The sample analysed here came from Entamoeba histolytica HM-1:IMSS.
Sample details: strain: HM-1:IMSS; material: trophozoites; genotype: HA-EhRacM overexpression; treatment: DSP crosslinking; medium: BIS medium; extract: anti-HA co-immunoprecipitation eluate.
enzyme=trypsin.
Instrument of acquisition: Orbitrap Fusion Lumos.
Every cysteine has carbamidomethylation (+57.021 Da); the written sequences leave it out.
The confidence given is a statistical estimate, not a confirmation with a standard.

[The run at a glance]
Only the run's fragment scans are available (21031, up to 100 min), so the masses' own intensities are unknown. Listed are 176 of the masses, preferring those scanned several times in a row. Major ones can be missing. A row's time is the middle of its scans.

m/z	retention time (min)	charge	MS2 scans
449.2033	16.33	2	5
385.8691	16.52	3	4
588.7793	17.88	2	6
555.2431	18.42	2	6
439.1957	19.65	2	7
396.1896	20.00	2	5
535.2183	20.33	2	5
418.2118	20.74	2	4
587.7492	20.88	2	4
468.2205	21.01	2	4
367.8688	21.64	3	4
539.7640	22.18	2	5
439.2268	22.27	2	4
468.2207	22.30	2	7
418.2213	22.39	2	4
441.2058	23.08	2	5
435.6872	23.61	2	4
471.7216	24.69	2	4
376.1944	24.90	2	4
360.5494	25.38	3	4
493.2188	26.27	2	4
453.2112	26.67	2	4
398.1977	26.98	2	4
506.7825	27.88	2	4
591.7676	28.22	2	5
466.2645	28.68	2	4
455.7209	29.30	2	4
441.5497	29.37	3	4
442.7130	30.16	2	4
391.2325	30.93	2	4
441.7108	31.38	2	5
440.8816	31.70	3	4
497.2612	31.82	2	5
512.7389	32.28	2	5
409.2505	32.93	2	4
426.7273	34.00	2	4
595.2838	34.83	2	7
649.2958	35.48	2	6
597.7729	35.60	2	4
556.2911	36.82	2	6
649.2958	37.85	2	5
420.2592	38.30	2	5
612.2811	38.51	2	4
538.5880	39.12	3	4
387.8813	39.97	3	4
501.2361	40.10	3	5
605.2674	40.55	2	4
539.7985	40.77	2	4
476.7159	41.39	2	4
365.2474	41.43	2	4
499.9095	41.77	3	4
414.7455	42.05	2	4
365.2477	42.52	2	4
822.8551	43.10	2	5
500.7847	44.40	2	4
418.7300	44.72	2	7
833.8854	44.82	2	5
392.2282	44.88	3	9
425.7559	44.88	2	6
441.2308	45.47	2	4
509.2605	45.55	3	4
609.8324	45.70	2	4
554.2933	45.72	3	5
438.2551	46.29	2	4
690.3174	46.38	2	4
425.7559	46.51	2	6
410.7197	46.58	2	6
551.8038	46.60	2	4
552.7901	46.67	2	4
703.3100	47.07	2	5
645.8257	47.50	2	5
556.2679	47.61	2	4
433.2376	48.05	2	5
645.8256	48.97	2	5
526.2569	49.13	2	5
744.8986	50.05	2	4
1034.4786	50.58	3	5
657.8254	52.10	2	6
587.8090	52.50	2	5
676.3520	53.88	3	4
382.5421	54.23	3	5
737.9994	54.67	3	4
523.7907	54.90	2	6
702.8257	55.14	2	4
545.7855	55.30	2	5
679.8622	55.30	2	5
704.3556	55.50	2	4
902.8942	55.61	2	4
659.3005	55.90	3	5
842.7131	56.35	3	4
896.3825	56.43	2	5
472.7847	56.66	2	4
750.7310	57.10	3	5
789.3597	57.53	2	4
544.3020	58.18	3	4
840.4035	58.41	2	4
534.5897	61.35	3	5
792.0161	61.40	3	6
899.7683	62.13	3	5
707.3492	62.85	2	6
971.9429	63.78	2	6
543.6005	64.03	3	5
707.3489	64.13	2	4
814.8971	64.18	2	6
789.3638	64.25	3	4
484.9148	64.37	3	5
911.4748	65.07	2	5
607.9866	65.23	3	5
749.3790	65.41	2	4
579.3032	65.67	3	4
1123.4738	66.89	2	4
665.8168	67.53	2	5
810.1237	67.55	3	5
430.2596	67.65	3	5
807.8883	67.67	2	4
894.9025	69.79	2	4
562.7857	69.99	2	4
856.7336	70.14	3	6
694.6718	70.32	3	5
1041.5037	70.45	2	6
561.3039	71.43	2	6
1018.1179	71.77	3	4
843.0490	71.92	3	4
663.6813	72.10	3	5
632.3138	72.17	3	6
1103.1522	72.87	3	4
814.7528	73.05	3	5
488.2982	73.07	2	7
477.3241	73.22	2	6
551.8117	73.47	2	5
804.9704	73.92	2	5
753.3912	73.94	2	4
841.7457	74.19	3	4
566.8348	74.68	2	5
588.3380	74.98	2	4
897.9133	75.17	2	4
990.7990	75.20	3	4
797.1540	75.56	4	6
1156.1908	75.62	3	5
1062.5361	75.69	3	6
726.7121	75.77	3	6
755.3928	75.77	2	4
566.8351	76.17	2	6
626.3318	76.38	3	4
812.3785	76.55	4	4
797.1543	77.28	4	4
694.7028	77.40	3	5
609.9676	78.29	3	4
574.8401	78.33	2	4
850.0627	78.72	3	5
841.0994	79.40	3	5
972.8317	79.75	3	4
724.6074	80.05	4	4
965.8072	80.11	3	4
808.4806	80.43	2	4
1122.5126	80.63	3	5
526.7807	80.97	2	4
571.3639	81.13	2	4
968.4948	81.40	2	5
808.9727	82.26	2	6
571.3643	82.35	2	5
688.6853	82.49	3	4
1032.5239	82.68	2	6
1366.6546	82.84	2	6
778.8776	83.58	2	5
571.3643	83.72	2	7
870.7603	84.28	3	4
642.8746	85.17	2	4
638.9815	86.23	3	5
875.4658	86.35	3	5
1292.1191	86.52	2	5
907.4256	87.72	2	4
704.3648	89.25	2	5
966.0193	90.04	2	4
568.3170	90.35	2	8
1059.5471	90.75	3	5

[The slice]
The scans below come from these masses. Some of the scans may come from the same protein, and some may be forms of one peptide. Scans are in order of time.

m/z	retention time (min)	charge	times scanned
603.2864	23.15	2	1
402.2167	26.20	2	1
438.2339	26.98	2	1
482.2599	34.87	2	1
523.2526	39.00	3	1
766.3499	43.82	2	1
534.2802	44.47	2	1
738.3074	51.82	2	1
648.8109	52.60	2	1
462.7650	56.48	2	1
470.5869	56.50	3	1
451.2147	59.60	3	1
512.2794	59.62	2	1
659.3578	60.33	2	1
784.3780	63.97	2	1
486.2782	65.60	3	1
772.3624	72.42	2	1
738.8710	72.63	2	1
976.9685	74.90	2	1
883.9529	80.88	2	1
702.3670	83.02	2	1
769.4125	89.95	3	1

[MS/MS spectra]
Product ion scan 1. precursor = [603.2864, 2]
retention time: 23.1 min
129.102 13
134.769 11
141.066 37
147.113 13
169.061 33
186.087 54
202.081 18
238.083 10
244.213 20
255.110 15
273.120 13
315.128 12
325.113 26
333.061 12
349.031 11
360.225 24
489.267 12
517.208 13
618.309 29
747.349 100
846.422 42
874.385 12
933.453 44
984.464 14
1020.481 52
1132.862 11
Peptide call: ANSSVEEENVK
Match probability: 0.99
Matched peaks:
- 129.10: y1-H2O
- 147.11: y1
- 169.06: b2-NH3
- 186.09: b2
- 202.08: internal NS
- 255.11: b3-H2O
- 273.12: b3
- 360.23: y3
- 489.27: y4
- 618.31: y5
- 747.35: y6
- 846.42: y7
- 933.45: y8
- 1020.48: y9

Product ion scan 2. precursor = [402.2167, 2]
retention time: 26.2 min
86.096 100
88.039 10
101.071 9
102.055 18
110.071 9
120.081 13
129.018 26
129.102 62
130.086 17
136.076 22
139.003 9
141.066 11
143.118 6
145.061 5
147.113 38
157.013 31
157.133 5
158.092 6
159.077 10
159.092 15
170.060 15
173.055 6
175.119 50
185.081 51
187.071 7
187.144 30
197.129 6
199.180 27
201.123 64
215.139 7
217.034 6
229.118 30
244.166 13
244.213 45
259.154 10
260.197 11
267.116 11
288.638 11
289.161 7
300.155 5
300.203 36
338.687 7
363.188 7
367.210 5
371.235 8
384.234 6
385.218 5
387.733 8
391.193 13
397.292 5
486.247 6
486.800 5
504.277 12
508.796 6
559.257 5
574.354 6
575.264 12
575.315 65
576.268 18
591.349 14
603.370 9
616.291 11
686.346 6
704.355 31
Peptide call: VEAITDR
Match probability: 0.99
Matched peaks:
- 86.10: Imm-L/I
- 88.04: Imm-D
- 102.06: Imm-E
- 158.09: y1-NH3
- 175.12: y1
- 201.12: a2
- 229.12: b2
- 300.16: b3
- 391.19: y3
- 504.28: y4
- 575.32: y5
- 686.35: y6-H2O
- 704.36: y6

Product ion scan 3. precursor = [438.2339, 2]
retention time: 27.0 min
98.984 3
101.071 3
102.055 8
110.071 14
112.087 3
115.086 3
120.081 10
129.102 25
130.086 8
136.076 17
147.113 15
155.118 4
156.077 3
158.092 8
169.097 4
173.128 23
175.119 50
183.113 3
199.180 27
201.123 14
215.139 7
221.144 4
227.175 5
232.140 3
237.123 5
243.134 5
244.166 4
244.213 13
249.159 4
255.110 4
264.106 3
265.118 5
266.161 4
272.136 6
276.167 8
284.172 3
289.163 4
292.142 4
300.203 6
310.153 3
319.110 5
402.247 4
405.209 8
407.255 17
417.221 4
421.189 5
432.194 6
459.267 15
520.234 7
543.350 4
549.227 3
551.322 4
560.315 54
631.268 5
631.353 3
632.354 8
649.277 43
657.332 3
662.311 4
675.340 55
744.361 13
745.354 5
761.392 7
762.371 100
Peptide call: ISDTGINR
Match probability: 0.99
Matched peaks:
- 112.09: Imm-R-NH3
- 158.09: y1-NH3
- 173.13: a2
- 175.12: y1
- 183.11: b2-H2O
- 201.12: b2
- 272.14: y2-NH3
- 289.16: y2
- 402.25: y3
- 459.27: y4
- 560.32: y5
- 657.33: y6-H2O
- 675.34: y6
- 744.36: y7-H2O
- 745.35: y7-NH3
- 762.37: y7

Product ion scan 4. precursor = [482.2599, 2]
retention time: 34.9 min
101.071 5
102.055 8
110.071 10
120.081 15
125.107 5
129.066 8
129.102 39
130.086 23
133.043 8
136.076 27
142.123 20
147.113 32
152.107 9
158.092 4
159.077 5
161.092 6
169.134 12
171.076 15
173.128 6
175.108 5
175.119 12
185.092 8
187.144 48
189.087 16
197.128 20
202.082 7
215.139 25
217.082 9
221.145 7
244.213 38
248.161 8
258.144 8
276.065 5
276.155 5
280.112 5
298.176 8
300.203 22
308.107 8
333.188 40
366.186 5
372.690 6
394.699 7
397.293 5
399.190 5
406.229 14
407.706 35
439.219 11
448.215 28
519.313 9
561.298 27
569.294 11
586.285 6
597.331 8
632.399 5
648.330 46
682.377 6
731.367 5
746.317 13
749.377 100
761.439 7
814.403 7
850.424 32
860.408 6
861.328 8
Peptide call: LTTSLDTGR
Match probability: 0.99
Matched peaks:
- 158.09: y1-NH3
- 159.08: internal TG
- 161.09: internal TS-CO
- 171.08: internal TS-H2O
- 175.12: y1
- 187.14: a2
- 189.09: internal TS
- 197.13: b2-H2O
- 215.14: b2
- 217.08: internal DT
- 298.18: b3-H2O
- 333.19: y3
- 366.19: y7-H2O++
- 448.22: y4
- 561.30: y5
- 648.33: y6
- 731.37: y7-H2O
- 749.38: y7
- 850.42: y8

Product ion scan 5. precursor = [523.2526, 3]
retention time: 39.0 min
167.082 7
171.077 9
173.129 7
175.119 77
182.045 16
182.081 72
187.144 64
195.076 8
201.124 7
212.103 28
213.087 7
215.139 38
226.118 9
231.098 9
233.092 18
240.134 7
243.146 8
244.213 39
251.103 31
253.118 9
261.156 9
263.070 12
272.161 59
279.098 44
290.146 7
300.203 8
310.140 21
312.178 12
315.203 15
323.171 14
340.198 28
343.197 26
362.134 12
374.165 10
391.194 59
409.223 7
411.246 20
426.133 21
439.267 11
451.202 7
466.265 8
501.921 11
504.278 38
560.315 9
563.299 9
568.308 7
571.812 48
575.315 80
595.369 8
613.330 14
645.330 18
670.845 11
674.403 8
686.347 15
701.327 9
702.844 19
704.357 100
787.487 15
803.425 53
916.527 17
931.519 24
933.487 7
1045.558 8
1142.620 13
Relative to scan 2, the neutral mass is about 764.32 Da heavier. The peaks in common include scan 2's y1, y3, y4, y5 and y6.
Peptide call: YDM(ox)PNKVEAITDR
Match probability: 0.99
Matched peaks:
- 175.12: y1
- 187.14: internal IT-CO
- 212.10: internal PN
- 215.14: internal IT
- 243.15: internal NK
- 251.10: a2
- 263.07: internal DM(ox)
- 279.10: b2
- 290.15: y2
- 340.20: internal PNK
- 362.13: b3-CH4SO
- 374.17: y3-NH3
- 391.19: y3
- 426.13: b3
- 439.27: internal PNKV
- 466.27: y8++
- 501.92: precursor-CH4SO+++
- 504.28: y4
- 563.30: y10-NH3++
- 568.31: internal PNKVE
- 571.81: y10++
- 575.32: y5
- 613.33: y11-CH4SO++
- 645.33: y11++
- 670.85: y12-CH4SO++
- 686.35: y6-H2O
- 701.33: b6-CH4SO
- 702.84: y12++
- 704.36: y6
- 803.43: y7
- 931.52: y8
- 1045.56: y9
- 1142.62: y10

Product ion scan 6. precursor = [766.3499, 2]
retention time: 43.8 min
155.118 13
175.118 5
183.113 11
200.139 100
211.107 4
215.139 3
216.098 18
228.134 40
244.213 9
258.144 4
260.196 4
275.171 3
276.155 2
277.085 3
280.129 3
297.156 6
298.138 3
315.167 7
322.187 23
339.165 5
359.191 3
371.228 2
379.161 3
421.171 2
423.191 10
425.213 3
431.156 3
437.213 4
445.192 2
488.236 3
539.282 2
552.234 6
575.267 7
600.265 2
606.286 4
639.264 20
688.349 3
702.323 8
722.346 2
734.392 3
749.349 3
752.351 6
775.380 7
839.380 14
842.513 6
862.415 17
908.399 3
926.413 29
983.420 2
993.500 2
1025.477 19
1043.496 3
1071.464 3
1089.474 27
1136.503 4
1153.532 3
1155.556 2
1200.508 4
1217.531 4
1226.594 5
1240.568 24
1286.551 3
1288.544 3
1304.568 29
Peptide call: NISQYSSLSEM(ox)EK
Match probability: 0.99
Matched peaks:
- 200.14: a2
- 211.11: b2-NH3
- 216.10: internal SQ
- 228.13: b2
- 258.14: y2-H2O
- 276.16: y2
- 277.09: internal EM(ox)
- 297.16: b3-H2O
- 298.14: b3-NH3
- 315.17: b3
- 359.19: y3-CH4SO
- 379.16: internal SQY
- 423.19: y3
- 425.21: b4-H2O
- 488.24: y4-CH4SO
- 552.23: y4
- 575.27: y5-CH4SO
- 600.27: y10-H2O++
- 606.29: b5
- 639.26: y5
- 688.35: y6-CH4SO
- 752.35: y6
- 775.38: y7-CH4SO
- 839.38: y7
- 862.42: y8-CH4SO
- 908.40: y8-H2O
- 926.41: y8
- 1025.48: y9-CH4SO
- 1071.46: y9-H2O
- 1089.47: y9
- 1153.53: y10-CH4SO
- 1200.51: y10-NH3
- 1217.53: y10
- 1240.57: y11-CH4SO
- 1286.55: y11-H2O
- 1304.57: y11

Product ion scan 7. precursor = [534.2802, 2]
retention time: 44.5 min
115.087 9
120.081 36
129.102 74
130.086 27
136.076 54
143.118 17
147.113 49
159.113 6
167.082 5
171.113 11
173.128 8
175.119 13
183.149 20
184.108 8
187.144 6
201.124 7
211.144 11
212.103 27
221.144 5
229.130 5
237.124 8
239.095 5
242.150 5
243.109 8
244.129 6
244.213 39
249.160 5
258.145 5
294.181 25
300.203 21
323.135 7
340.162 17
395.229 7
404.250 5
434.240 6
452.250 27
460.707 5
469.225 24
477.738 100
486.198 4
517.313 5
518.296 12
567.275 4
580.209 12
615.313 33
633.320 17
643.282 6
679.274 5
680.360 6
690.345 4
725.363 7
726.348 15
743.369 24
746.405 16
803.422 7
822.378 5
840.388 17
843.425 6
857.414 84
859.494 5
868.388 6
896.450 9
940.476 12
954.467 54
Peptide call: LPNQYGTFK
Match probability: 0.99
Matched peaks:
- 120.08: Imm-F
- 129.10: y1-H2O
- 130.09: y1-NH3
- 136.08: Imm-Y
- 147.11: y1
- 183.15: a2
- 184.11: internal PN-CO
- 211.14: b2
- 212.10: internal PN
- 243.11: internal NQ
- 294.18: y2
- 340.16: internal PNQ
- 395.23: y3
- 434.24: y4-H2O
- 452.25: y4
- 469.23: y8-NH3++
- 477.74: y8++
- 615.31: y5
- 725.36: y6-H2O
- 726.35: y6-NH3
- 743.37: y6
- 840.39: y7-NH3
- 857.41: y7
- 954.47: y8
Likely co-fragmented peptide: IGM(ox)M(ox)DYLLNDKEK/3 at m/z 534.59, with b2 171.11, y3 404.25, b5 580.21, y5 633.32, y6 746.41, y7 859.49

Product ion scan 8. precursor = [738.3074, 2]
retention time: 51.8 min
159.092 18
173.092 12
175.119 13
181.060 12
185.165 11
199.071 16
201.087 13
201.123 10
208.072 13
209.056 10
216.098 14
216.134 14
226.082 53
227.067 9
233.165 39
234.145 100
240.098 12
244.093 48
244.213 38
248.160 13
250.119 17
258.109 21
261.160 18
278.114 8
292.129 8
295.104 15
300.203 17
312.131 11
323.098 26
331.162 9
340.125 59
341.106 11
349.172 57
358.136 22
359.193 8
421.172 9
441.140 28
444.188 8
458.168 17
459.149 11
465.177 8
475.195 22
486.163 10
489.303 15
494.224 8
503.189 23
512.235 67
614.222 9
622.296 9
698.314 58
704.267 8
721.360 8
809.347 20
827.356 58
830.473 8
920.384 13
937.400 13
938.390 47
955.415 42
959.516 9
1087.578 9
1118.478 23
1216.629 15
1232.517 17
Peptide call: ENNYQEWYDSK
Match probability: 0.99
Matched peaks:
- 159.09: Imm-W
- 216.10: a2
- 216.13: y2-H2O
- 226.08: b2-H2O
- 227.07: b2-NH3
- 234.15: y2
- 240.10: internal QE-H2O
- 244.09: b2
- 250.12: internal NY-CO
- 258.11: internal QE
- 278.11: internal NY
- 292.13: internal YQ
- 331.16: y3-H2O
- 340.13: b3-H2O
- 341.11: b3-NH3
- 349.17: y3
- 358.14: b3
- 421.17: internal YQE
- 444.19: internal QEW
- 465.18: internal WYD
- 494.22: y4-H2O
- 503.19: b4-H2O
- 512.24: y4
- 698.31: y5
- 809.35: y6-H2O
- 827.36: y6
- 937.40: y7-H2O
- 938.39: y7-NH3
- 955.42: y7
- 1118.48: y8
- 1232.52: y9

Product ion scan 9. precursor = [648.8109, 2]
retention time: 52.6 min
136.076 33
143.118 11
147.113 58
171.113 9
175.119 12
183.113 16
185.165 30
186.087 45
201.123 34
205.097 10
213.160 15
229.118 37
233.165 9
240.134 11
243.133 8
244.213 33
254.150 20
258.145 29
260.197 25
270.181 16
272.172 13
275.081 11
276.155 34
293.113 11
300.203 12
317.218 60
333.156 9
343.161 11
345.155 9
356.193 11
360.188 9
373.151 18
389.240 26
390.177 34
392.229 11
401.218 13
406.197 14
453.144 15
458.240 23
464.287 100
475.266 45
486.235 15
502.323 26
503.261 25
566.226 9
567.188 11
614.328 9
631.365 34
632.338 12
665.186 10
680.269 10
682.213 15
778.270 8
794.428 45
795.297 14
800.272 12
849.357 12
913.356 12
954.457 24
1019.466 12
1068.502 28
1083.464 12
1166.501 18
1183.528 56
Peptide call: IDNCYELIEK
Match probability: 0.99
Matched peaks:
- 136.08: Imm-Y
- 147.11: y1
- 201.12: a2
- 229.12: b2
- 258.15: y2-H2O
- 276.16: y2
- 343.16: b3
- 389.24: y3
- 406.20: internal YEL
- 453.14: internal CYE
- 502.32: y4
- 566.23: internal CYEL
- 567.19: internal NCYE
- 631.37: y5
- 778.27: b6-NH3
- 794.43: y6
- 795.30: b6
- 954.46: y7
- 1068.50: y8
- 1166.50: y9-NH3
- 1183.53: y9

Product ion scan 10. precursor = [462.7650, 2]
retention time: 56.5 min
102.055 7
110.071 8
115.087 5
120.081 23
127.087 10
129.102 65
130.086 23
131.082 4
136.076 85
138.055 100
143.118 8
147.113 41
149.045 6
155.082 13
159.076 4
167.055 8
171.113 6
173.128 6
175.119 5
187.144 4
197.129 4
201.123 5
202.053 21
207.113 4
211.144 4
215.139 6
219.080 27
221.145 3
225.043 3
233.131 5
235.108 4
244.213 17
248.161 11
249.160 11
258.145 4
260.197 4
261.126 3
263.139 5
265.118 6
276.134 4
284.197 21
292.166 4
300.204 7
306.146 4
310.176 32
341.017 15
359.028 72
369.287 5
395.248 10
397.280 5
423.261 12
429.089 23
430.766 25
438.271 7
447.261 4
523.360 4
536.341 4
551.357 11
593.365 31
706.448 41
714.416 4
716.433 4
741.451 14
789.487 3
Peptide call: AM(ox)LGLLYK
Match probability: 0.99
Matched peaks:
- 129.10: y1-H2O
- 130.09: y1-NH3
- 136.08: Imm-Y
- 147.11: y1
- 155.08: b2-CH4SO
- 219.08: b2
- 284.20: internal LGL
- 292.17: y2-H2O
- 310.18: y2
- 397.28: internal LGLL
- 423.26: y3
- 430.77: precursor-CH4SO++
- 438.27: b5-CH4SO
- 447.26: internal GLLY
- 536.34: y4
- 551.36: b6-CH4SO
- 593.37: y5
- 706.45: y6
- 714.42: b7-CH4SO
- 789.49: y7-CH4SO

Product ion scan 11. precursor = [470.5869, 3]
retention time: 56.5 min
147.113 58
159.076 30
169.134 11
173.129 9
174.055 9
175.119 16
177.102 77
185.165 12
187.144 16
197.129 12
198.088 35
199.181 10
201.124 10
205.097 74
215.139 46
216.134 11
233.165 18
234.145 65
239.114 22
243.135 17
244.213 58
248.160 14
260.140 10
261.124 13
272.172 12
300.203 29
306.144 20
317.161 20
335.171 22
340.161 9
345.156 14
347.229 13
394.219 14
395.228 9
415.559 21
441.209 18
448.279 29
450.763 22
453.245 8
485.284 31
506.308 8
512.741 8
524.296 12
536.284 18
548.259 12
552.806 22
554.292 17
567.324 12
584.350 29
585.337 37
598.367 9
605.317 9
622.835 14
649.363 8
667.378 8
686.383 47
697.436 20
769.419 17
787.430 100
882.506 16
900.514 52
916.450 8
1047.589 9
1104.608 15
Peptide call: FGTGFLTTHTISK
Match probability: 0.99
Matched peaks:
- 147.11: y1
- 159.08: internal GT
- 173.13: internal IS-CO
- 177.10: a2
- 187.14: internal LT-CO
- 197.13: internal LT-H2O
- 201.12: internal IS
- 205.10: b2
- 215.14: internal LT
- 216.13: y2-H2O
- 234.15: y2
- 239.11: internal TH
- 306.14: b3
- 340.16: internal TTH
- 345.16: b4-H2O
- 347.23: y3
- 394.22: y7++
- 441.21: internal TTHT
- 448.28: y4
- 450.76: y8++
- 453.25: internal LTTH
- 524.30: y9++
- 552.81: y10++
- 567.32: y5-H2O
- 585.34: y5
- 622.84: y12-H2O++
- 686.38: y6
- 769.42: y7-H2O
- 787.43: y7
- 882.51: y8-H2O
- 900.51: y8
- 1047.59: y9
- 1104.61: y10

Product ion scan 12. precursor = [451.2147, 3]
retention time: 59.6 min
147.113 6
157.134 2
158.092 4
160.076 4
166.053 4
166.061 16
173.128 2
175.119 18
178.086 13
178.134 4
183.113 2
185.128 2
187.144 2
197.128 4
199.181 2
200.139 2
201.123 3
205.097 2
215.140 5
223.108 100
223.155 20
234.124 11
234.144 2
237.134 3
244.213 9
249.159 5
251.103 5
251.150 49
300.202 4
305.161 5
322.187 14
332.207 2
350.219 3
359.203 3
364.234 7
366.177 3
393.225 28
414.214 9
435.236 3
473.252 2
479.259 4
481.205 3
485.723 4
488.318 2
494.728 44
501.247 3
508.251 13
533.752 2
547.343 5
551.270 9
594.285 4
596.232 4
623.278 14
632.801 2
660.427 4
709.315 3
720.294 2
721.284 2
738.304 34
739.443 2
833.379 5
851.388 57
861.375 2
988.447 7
Peptide call: SYLHLDDDAFR
Match probability: 0.99
Matched peaks:
- 158.09: y1-NH3
- 175.12: y1
- 223.11: a2
- 223.16: internal LH-CO
- 251.10: b2
- 251.15: internal LH
- 305.16: y2-NH3
- 322.19: y2
- 364.23: internal LHL
- 366.18: internal HLD
- 393.23: y3
- 414.21: internal YLH
- 473.25: a4
- 479.26: internal LHLD
- 481.21: internal HLDD
- 485.72: y8-H2O++
- 494.73: y8++
- 501.25: b4
- 508.25: y4
- 551.27: y9++
- 623.28: y5
- 632.80: y10++
- 720.29: y6-H2O
- 721.28: y6-NH3
- 738.30: y6
- 833.38: y7-H2O
- 851.39: y7
- 988.45: y8

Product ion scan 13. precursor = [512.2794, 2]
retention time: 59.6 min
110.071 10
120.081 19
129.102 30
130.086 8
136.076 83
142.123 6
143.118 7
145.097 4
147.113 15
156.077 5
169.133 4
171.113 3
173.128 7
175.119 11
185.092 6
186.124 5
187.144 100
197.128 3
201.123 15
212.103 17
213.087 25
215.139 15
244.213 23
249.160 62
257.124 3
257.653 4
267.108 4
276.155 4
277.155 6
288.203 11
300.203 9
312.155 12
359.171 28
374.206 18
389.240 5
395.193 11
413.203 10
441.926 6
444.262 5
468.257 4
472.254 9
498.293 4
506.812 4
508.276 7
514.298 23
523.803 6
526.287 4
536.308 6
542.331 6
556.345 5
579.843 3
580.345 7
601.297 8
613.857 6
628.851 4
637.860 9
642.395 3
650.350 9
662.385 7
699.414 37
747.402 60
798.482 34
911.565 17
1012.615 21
Peptide call: YIPNFIEK
Match probability: 0.99
Matched peaks:
- 120.08: Imm-F
- 129.10: y1-H2O
- 130.09: y1-NH3
- 136.08: Imm-Y
- 147.11: y1
- 249.16: a2
- 276.16: y2
- 277.16: b2
- 359.17: internal PNF
- 374.21: b3
- 389.24: y3
- 472.25: internal IPNF
- 536.31: y4
- 601.30: internal PNFIE
- 650.35: y5
- 747.40: y6

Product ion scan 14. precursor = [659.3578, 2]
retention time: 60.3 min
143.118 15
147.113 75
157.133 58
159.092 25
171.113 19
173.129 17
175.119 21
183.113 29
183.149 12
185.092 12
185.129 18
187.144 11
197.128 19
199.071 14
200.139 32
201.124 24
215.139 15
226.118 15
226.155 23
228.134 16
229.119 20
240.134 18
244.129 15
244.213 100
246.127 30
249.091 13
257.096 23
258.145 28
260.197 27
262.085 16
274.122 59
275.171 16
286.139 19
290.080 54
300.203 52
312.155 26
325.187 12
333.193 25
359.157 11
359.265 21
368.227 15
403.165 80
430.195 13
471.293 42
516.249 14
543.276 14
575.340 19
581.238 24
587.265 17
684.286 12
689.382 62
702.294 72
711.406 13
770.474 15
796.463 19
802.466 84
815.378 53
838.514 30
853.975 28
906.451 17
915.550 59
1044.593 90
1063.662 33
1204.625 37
Peptide call: ICEIINSEVLK
Match probability: 0.99
Matched peaks:
- 147.11: y1
- 246.13: a2
- 260.20: y2
- 274.12: b2
- 359.27: y3
- 403.17: b3
- 430.20: internal NSEV
- 516.25: b4
- 575.34: y5
- 689.38: y6
- 802.47: y7
- 915.55: y8
- 1044.59: y9
- 1204.63: y10
Likely co-fragmented peptide: KDDLDDLLDGLDDKPKPAAKPVQK/4 at m/z 659.36, with b2 244.13, y2 275.17, b3 359.16, y4 471.29, b5 587.27, b6 702.29, b7 815.38, y8 838.51, y10 1063.66

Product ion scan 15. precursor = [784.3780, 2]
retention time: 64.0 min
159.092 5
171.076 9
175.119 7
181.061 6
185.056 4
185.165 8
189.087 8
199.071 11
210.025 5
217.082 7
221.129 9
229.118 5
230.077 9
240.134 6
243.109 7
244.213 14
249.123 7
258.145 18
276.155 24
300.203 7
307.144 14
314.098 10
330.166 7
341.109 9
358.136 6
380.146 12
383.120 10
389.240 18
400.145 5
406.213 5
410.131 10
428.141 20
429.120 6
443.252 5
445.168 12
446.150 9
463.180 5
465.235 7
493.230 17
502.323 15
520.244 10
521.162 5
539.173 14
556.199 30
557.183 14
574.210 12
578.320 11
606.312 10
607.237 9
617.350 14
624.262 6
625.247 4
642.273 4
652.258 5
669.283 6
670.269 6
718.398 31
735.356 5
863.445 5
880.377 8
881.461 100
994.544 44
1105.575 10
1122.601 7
Peptide call: ESDNQIYTDLIEK
Match probability: 0.99
Matched peaks:
- 189.09: a2
- 199.07: b2-H2O
- 217.08: b2
- 229.12: internal DL
- 230.08: internal DN
- 243.11: internal NQ
- 258.15: y2-H2O
- 276.16: y2
- 314.10: b3-H2O
- 330.17: internal TDL
- 358.14: internal DNQ
- 380.15: internal YTD
- 389.24: y3
- 428.14: b4-H2O
- 429.12: b4-NH3
- 443.25: internal TDLI
- 445.17: internal SDNQ
- 446.15: b4
- 493.23: internal IYTD
- 502.32: y4
- 556.20: b5-H2O
- 557.18: b5-NH3
- 574.21: b5
- 617.35: y5
- 669.28: b6-H2O
- 670.27: b6-NH3
- 718.40: y6
- 863.45: y7-H2O
- 881.46: y7
- 994.54: y8
- 1105.58: y9-NH3
- 1122.60: y9

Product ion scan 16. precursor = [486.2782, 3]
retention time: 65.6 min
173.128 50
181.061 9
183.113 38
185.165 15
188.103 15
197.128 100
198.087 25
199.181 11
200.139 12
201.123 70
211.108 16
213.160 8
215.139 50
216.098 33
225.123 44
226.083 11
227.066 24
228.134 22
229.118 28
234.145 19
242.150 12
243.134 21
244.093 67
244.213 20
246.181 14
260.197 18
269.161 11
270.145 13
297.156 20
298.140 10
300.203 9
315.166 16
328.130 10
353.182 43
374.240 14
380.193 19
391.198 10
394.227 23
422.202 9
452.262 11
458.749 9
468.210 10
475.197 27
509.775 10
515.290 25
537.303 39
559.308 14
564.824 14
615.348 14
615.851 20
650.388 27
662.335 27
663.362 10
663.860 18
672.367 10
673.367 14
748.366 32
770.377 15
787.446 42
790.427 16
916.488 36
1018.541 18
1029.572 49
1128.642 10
Peptide call: INTVLEHIYNLK
Match probability: 0.99
Matched peaks:
- 200.14: a2
- 211.11: b2-NH3
- 228.13: b2
- 260.20: y2
- 297.16: internal NTV-H2O
- 315.17: internal NTV
- 374.24: y3
- 380.19: internal LEH
- 391.20: internal IYN
- 394.23: y6++
- 458.75: y7++
- 515.29: y8++
- 537.30: y4
- 564.82: y9++
- 615.35: y10++
- 615.85: y10++ isotope
- 650.39: y5
- 663.36: y11-H2O++
- 663.86: y11-NH3++
- 672.37: y11++
- 787.45: y6
- 916.49: y7
- 1029.57: y8
- 1128.64: y9

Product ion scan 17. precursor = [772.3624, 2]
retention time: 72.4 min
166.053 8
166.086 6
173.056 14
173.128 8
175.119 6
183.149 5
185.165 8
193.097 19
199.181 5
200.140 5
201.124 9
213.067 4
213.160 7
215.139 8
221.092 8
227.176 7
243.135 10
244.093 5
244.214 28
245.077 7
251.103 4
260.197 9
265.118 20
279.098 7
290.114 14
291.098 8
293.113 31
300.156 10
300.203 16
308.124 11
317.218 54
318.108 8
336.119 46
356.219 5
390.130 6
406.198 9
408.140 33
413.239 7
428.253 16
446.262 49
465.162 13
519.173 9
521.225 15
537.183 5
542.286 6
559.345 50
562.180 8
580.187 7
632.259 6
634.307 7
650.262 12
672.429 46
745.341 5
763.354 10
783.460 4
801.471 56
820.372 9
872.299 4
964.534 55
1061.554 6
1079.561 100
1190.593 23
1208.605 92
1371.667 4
Peptide call: DGYEDYELLEGIK
Match probability: 0.99
Matched peaks:
- 173.06: b2
- 193.10: internal GY-CO
- 199.18: internal LL-CO
- 215.14: internal EL-CO
- 221.09: internal GY
- 227.18: internal LL
- 243.14: internal EL
- 245.08: internal ED
- 251.10: internal DY-CO
- 260.20: y2
- 265.12: internal YE-CO
- 279.10: internal DY
- 293.11: internal YE
- 300.16: internal LEG
- 308.12: a3
- 317.22: y3
- 318.11: b3-H2O
- 336.12: b3
- 356.22: internal ELL
- 390.13: internal YED-H2O
- 406.20: internal YEL
- 408.14: internal YED
- 413.24: internal LLEG
- 428.25: y4-H2O
- 446.26: y4
- 465.16: b4
- 521.23: internal DYEL
- 537.18: internal EDYE
- 559.35: y5
- 562.18: b5-H2O
- 580.19: b5
- 672.43: y6
- 763.35: precursor-H2O++
- 783.46: y7-H2O
- 801.47: y7
- 872.30: b7
- 964.53: y8
- 1061.55: y9-H2O
- 1079.56: y9
- 1190.59: y10-H2O
- 1208.61: y10
- 1371.67: y11

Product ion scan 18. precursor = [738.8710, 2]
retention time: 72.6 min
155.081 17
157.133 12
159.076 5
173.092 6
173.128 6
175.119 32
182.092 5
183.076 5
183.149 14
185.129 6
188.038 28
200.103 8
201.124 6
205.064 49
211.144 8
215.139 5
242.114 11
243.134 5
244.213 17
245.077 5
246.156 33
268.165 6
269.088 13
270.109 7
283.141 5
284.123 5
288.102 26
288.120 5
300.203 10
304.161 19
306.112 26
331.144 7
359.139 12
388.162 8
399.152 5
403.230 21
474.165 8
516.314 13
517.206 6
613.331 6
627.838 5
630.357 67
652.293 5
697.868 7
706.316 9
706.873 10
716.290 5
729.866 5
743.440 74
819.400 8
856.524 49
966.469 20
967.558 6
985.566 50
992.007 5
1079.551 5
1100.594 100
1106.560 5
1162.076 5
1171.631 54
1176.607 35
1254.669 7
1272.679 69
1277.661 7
Peptide call: GM(ox)TADELINLVER
Match probability: 0.99
Matched peaks:
- 155.08: internal TA-H2O
- 173.09: internal TA
- 175.12: y1
- 205.06: b2
- 215.14: internal EL-CO
- 242.11: b3-CH4SO
- 243.13: internal EL
- 245.08: internal DE
- 270.11: internal TAD-H2O
- 288.10: b3-H2O
- 288.12: internal TAD
- 304.16: y2
- 306.11: b3
- 359.14: b4-H2O
- 403.23: y3
- 474.17: b5-H2O
- 516.31: y4
- 613.33: y5-NH3
- 627.84: y11-H2O++
- 630.36: y5
- 706.87: precursor-CH4SO++
- 716.29: b7-H2O
- 729.87: precursor-H2O++
- 743.44: y6
- 856.52: y7
- 967.56: y8-H2O
- 985.57: y8
- 1100.59: y9
- 1171.63: y10
- 1254.67: y11-H2O
- 1272.68: y11

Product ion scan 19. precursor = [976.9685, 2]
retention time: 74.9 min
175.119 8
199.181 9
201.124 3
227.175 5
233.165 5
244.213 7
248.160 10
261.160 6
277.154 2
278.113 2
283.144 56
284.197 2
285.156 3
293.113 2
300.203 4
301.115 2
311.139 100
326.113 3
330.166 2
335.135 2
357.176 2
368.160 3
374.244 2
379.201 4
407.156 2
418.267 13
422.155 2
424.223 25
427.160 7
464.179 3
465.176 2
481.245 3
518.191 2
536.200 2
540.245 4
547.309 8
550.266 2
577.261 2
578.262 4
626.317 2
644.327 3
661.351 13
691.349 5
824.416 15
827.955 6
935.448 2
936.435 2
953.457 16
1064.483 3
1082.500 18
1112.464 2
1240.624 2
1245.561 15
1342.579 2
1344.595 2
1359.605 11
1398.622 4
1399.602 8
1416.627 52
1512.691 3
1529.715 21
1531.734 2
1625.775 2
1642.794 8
Peptide call: YFLLGNYEEYNEGLTK
Match probability: 0.99
Matched peaks:
- 199.18: internal LL-CO
- 227.18: internal LL
- 233.17: internal FL-CO
- 248.16: y2
- 261.16: internal FL
- 278.11: internal NY
- 283.14: a2
- 284.20: internal LLG
- 285.16: internal LGN
- 293.11: internal YE
- 301.12: internal NEG
- 311.14: b2
- 335.14: internal GNY
- 374.24: internal FLL
- 407.16: internal NYE
- 418.27: y4
- 422.16: internal YEE
- 424.22: b3
- 464.18: internal GNYE
- 536.20: internal NYEE
- 547.31: y5
- 644.33: y6-NH3
- 661.35: y6
- 691.35: b6-NH3
- 824.42: y7
- 935.45: y8-H2O
- 936.44: y8-NH3
- 953.46: y8
- 1064.48: y9-H2O
- 1082.50: y9
- 1245.56: y10
- 1342.58: y11-NH3
- 1359.61: y11
- 1398.62: y12-H2O
- 1399.60: y12-NH3
- 1416.63: y12
- 1512.69: y13-NH3
- 1529.72: y13
- 1625.78: y14-NH3
- 1642.79: y14

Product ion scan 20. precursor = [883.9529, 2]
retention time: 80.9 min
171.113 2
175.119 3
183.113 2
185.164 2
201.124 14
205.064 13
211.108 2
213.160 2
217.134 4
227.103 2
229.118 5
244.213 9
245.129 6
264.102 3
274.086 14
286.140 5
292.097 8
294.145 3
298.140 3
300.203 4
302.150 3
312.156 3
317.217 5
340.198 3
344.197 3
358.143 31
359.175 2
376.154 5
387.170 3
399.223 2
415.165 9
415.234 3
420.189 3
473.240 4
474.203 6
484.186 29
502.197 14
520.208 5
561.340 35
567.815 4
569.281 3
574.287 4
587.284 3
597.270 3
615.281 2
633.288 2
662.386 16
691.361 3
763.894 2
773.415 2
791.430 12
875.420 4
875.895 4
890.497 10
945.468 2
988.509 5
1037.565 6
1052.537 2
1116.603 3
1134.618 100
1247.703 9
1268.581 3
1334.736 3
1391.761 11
Peptide call: EVM(ox)GSLPFVETPFGLK
Match probability: 0.99
Matched peaks:
- 171.11: internal GL
- 201.12: a2
- 205.06: internal M(ox)G
- 211.11: b2-H2O
- 217.13: internal PF-CO
- 229.12: b2
- 245.13: internal PF
- 274.09: internal M(ox)GS-H2O
- 292.10: internal M(ox)GS
- 302.15: internal PFG
- 312.16: b3-CH4SO
- 317.22: y3
- 344.20: internal PFV
- 358.14: b3-H2O
- 376.15: b3
- 415.17: b4-H2O
- 415.23: internal PFGL
- 473.24: internal PFVE
- 502.20: b5-H2O
- 520.21: b5
- 561.34: y5
- 567.82: y10++
- 574.29: internal PFVET
- 615.28: b6-H2O
- 633.29: b6
- 662.39: y6
- 773.42: y7-H2O
- 791.43: y7
- 890.50: y8
- 1037.57: y9
- 1116.60: y10-H2O
- 1134.62: y10
- 1247.70: y11
- 1334.74: y12
- 1391.76: y13

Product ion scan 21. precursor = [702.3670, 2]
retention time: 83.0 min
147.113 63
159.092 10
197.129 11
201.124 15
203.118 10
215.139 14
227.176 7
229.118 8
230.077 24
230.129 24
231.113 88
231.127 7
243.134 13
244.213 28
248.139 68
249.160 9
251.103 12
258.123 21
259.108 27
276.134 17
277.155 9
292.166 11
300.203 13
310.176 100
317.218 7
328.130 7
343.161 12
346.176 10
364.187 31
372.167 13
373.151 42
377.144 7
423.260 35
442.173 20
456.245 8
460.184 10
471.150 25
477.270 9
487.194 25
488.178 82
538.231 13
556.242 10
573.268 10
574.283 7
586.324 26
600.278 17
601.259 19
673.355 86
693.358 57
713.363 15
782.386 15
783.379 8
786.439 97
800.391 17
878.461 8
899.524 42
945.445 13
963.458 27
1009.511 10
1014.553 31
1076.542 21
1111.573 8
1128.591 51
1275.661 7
Peptide call: QFNDLLSYLYK
Match probability: 0.99
Matched peaks:
- 147.11: y1
- 201.12: internal LS
- 227.18: internal LL
- 229.12: internal DL
- 230.08: internal ND
- 248.14: a2
- 249.16: internal YL-CO
- 251.10: internal SY
- 258.12: b2-H2O
- 259.11: b2-NH3
- 276.13: b2
- 277.16: internal YL
- 292.17: y2-H2O
- 310.18: y2
- 343.16: internal NDL
- 346.18: internal LSY-H2O
- 364.19: internal LSY
- 372.17: b3-H2O
- 373.15: b3-NH3
- 377.14: internal FND
- 423.26: y3
- 456.25: internal NDLL
- 477.27: internal LLSY
- 487.19: b4-H2O
- 488.18: b4-NH3
- 586.32: y4
- 600.28: b5-H2O
- 601.26: b5-NH3
- 673.36: y5
- 693.36: precursor-H2O++
- 713.36: b6-H2O
- 786.44: y6
- 800.39: b7-H2O
- 899.52: y7
- 963.46: b8-H2O
- 1014.55: y8
- 1076.54: b9-H2O
- 1111.57: y9-NH3
- 1128.59: y9
- 1275.66: y10

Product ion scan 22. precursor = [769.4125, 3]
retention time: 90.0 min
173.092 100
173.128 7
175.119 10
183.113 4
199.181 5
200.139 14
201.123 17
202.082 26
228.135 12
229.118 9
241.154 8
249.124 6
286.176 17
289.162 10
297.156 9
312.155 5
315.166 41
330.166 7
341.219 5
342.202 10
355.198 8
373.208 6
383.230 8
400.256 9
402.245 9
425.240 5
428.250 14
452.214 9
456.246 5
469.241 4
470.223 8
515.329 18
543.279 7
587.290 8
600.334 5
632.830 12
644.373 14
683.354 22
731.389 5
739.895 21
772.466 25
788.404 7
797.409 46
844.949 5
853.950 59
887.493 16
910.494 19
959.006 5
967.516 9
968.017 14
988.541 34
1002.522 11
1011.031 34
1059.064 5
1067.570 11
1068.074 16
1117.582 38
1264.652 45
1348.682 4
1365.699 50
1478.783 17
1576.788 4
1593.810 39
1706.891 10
Peptide call: TALSNLIDLTFETDKELLNR
Match probability: 0.99
Matched peaks:
- 173.09: b2
- 173.13: internal LS-CO
- 175.12: y1
- 183.11: internal LS-H2O
- 200.14: internal NL-CO
- 201.12: internal LS
- 202.08: internal SN
- 228.14: internal NL
- 229.12: internal ID
- 249.12: internal TF
- 286.18: b3
- 289.16: y2
- 297.16: internal LSN-H2O
- 312.16: internal DLT-H2O
- 315.17: internal LSN
- 330.17: internal DLT
- 341.22: internal NLI
- 342.20: internal LID
- 355.20: b4-H2O
- 373.21: b4
- 402.25: y3
- 428.25: internal LSNL
- 456.25: internal NLID
- 469.24: b5-H2O
- 470.22: b5-NH3
- 515.33: y4
- 600.33: b6
- 632.83: y10++
- 644.37: y5
- 683.35: y11++
- 731.39: y12-NH3++
- 739.90: y12++
- 772.47: y6
- 788.40: y13-H2O++
- 797.41: y13++
- 844.95: y14-H2O++
- 853.95: y14++
- 887.49: y7
- 910.49: y15++
- 959.01: y16-NH3++
- 967.52: y16++
- 968.02: y16++ isotope
- 988.54: y8
- 1002.52: y17-NH3++
- 1011.03: y17++
- 1059.06: y18-NH3++
- 1067.57: y18++
- 1068.07: y18++ isotope
- 1117.58: y9
- 1264.65: y10
- 1348.68: y11-NH3
- 1365.70: y11
- 1478.78: y12
- 1576.79: y13-NH3
- 1593.81: y13
- 1706.89: y14

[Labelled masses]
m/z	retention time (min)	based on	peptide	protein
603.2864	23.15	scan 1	ANSSVEEENVK	Uncharacterized protein (C4LXX2)
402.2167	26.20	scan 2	VEAITDR	PRA1 family protein (C4LTI4)
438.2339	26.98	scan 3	ISDTGINR	Uncharacterized protein (C4LUP4)
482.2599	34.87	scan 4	LTTSLDTGR	Uncharacterized protein (C4LUP4)
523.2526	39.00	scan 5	YDM(ox)PNKVEAITDR	PRA1 family protein (C4LTI4)
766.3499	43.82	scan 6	NISQYSSLSEM(ox)EK	Uncharacterized protein (C4LUP4)
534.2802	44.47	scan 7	LPNQYGTFK	Uncharacterized protein (C4LUP4)
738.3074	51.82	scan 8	ENNYQEWYDSK	Uncharacterized protein (C4LXX2)
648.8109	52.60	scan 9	IDNCYELIEK	Uncharacterized protein (C4LXX2)
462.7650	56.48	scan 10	AM(ox)LGLLYK	Uncharacterized protein (C4LUP4)
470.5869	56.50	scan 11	FGTGFLTTHTISK	Uncharacterized protein (C4LUP4)
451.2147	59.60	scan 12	SYLHLDDDAFR	Uncharacterized protein (C4LUP4)
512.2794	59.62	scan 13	YIPNFIEK	Uncharacterized protein (C4LXX2)
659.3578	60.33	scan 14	ICEIINSEVLK	Uncharacterized protein (C4LUP4)
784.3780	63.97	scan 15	ESDNQIYTDLIEK	Uncharacterized protein (C4LXX2)
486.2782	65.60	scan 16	INTVLEHIYNLK	Uncharacterized protein (C4LXX2)
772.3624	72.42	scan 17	DGYEDYELLEGIK	Uncharacterized protein (C4LUP4)
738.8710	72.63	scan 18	GM(ox)TADELINLVER	Uncharacterized protein (C4LUP4)
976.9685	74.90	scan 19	YFLLGNYEEYNEGLTK	Uncharacterized protein (C4LUP4)
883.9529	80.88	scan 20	EVM(ox)GSLPFVETPFGLK	Uncharacterized protein (C4LUP4)
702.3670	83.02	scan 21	QFNDLLSYLYK	Uncharacterized protein (C4LUP4)
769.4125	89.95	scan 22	TALSNLIDLTFETDKELLNR	Uncharacterized protein (C4LUP4)

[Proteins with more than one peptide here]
- Scans 1, 8, 9, 13, 15 and 16: 6 peptides of Uncharacterized protein (EHI_035410, C4LXX2). These scans cover residues 3-10, 21-32, 42-52, 65-74, 163-173 and 197-209 of its 265 residues.
- Scans 2 and 5: 2 peptides of PRA1 family protein (EHI_011900, C4LTI4). These scans cover residues 21-33 of its 150 residues.
- Scans 3, 4, 6, 7, 10, 11, 12, 14, 17, 18, 19, 20, 21 and 22: 14 peptides of Uncharacterized protein (EHI_023330, C4LUP4). These scans cover residues 69-76, 91-103, 130-142, 236-251, 327-334, 390-405, 470-482, 491-510, 564-583, 684-694, 851-861, 883-891 and 1039-1051 of its 1060 residues.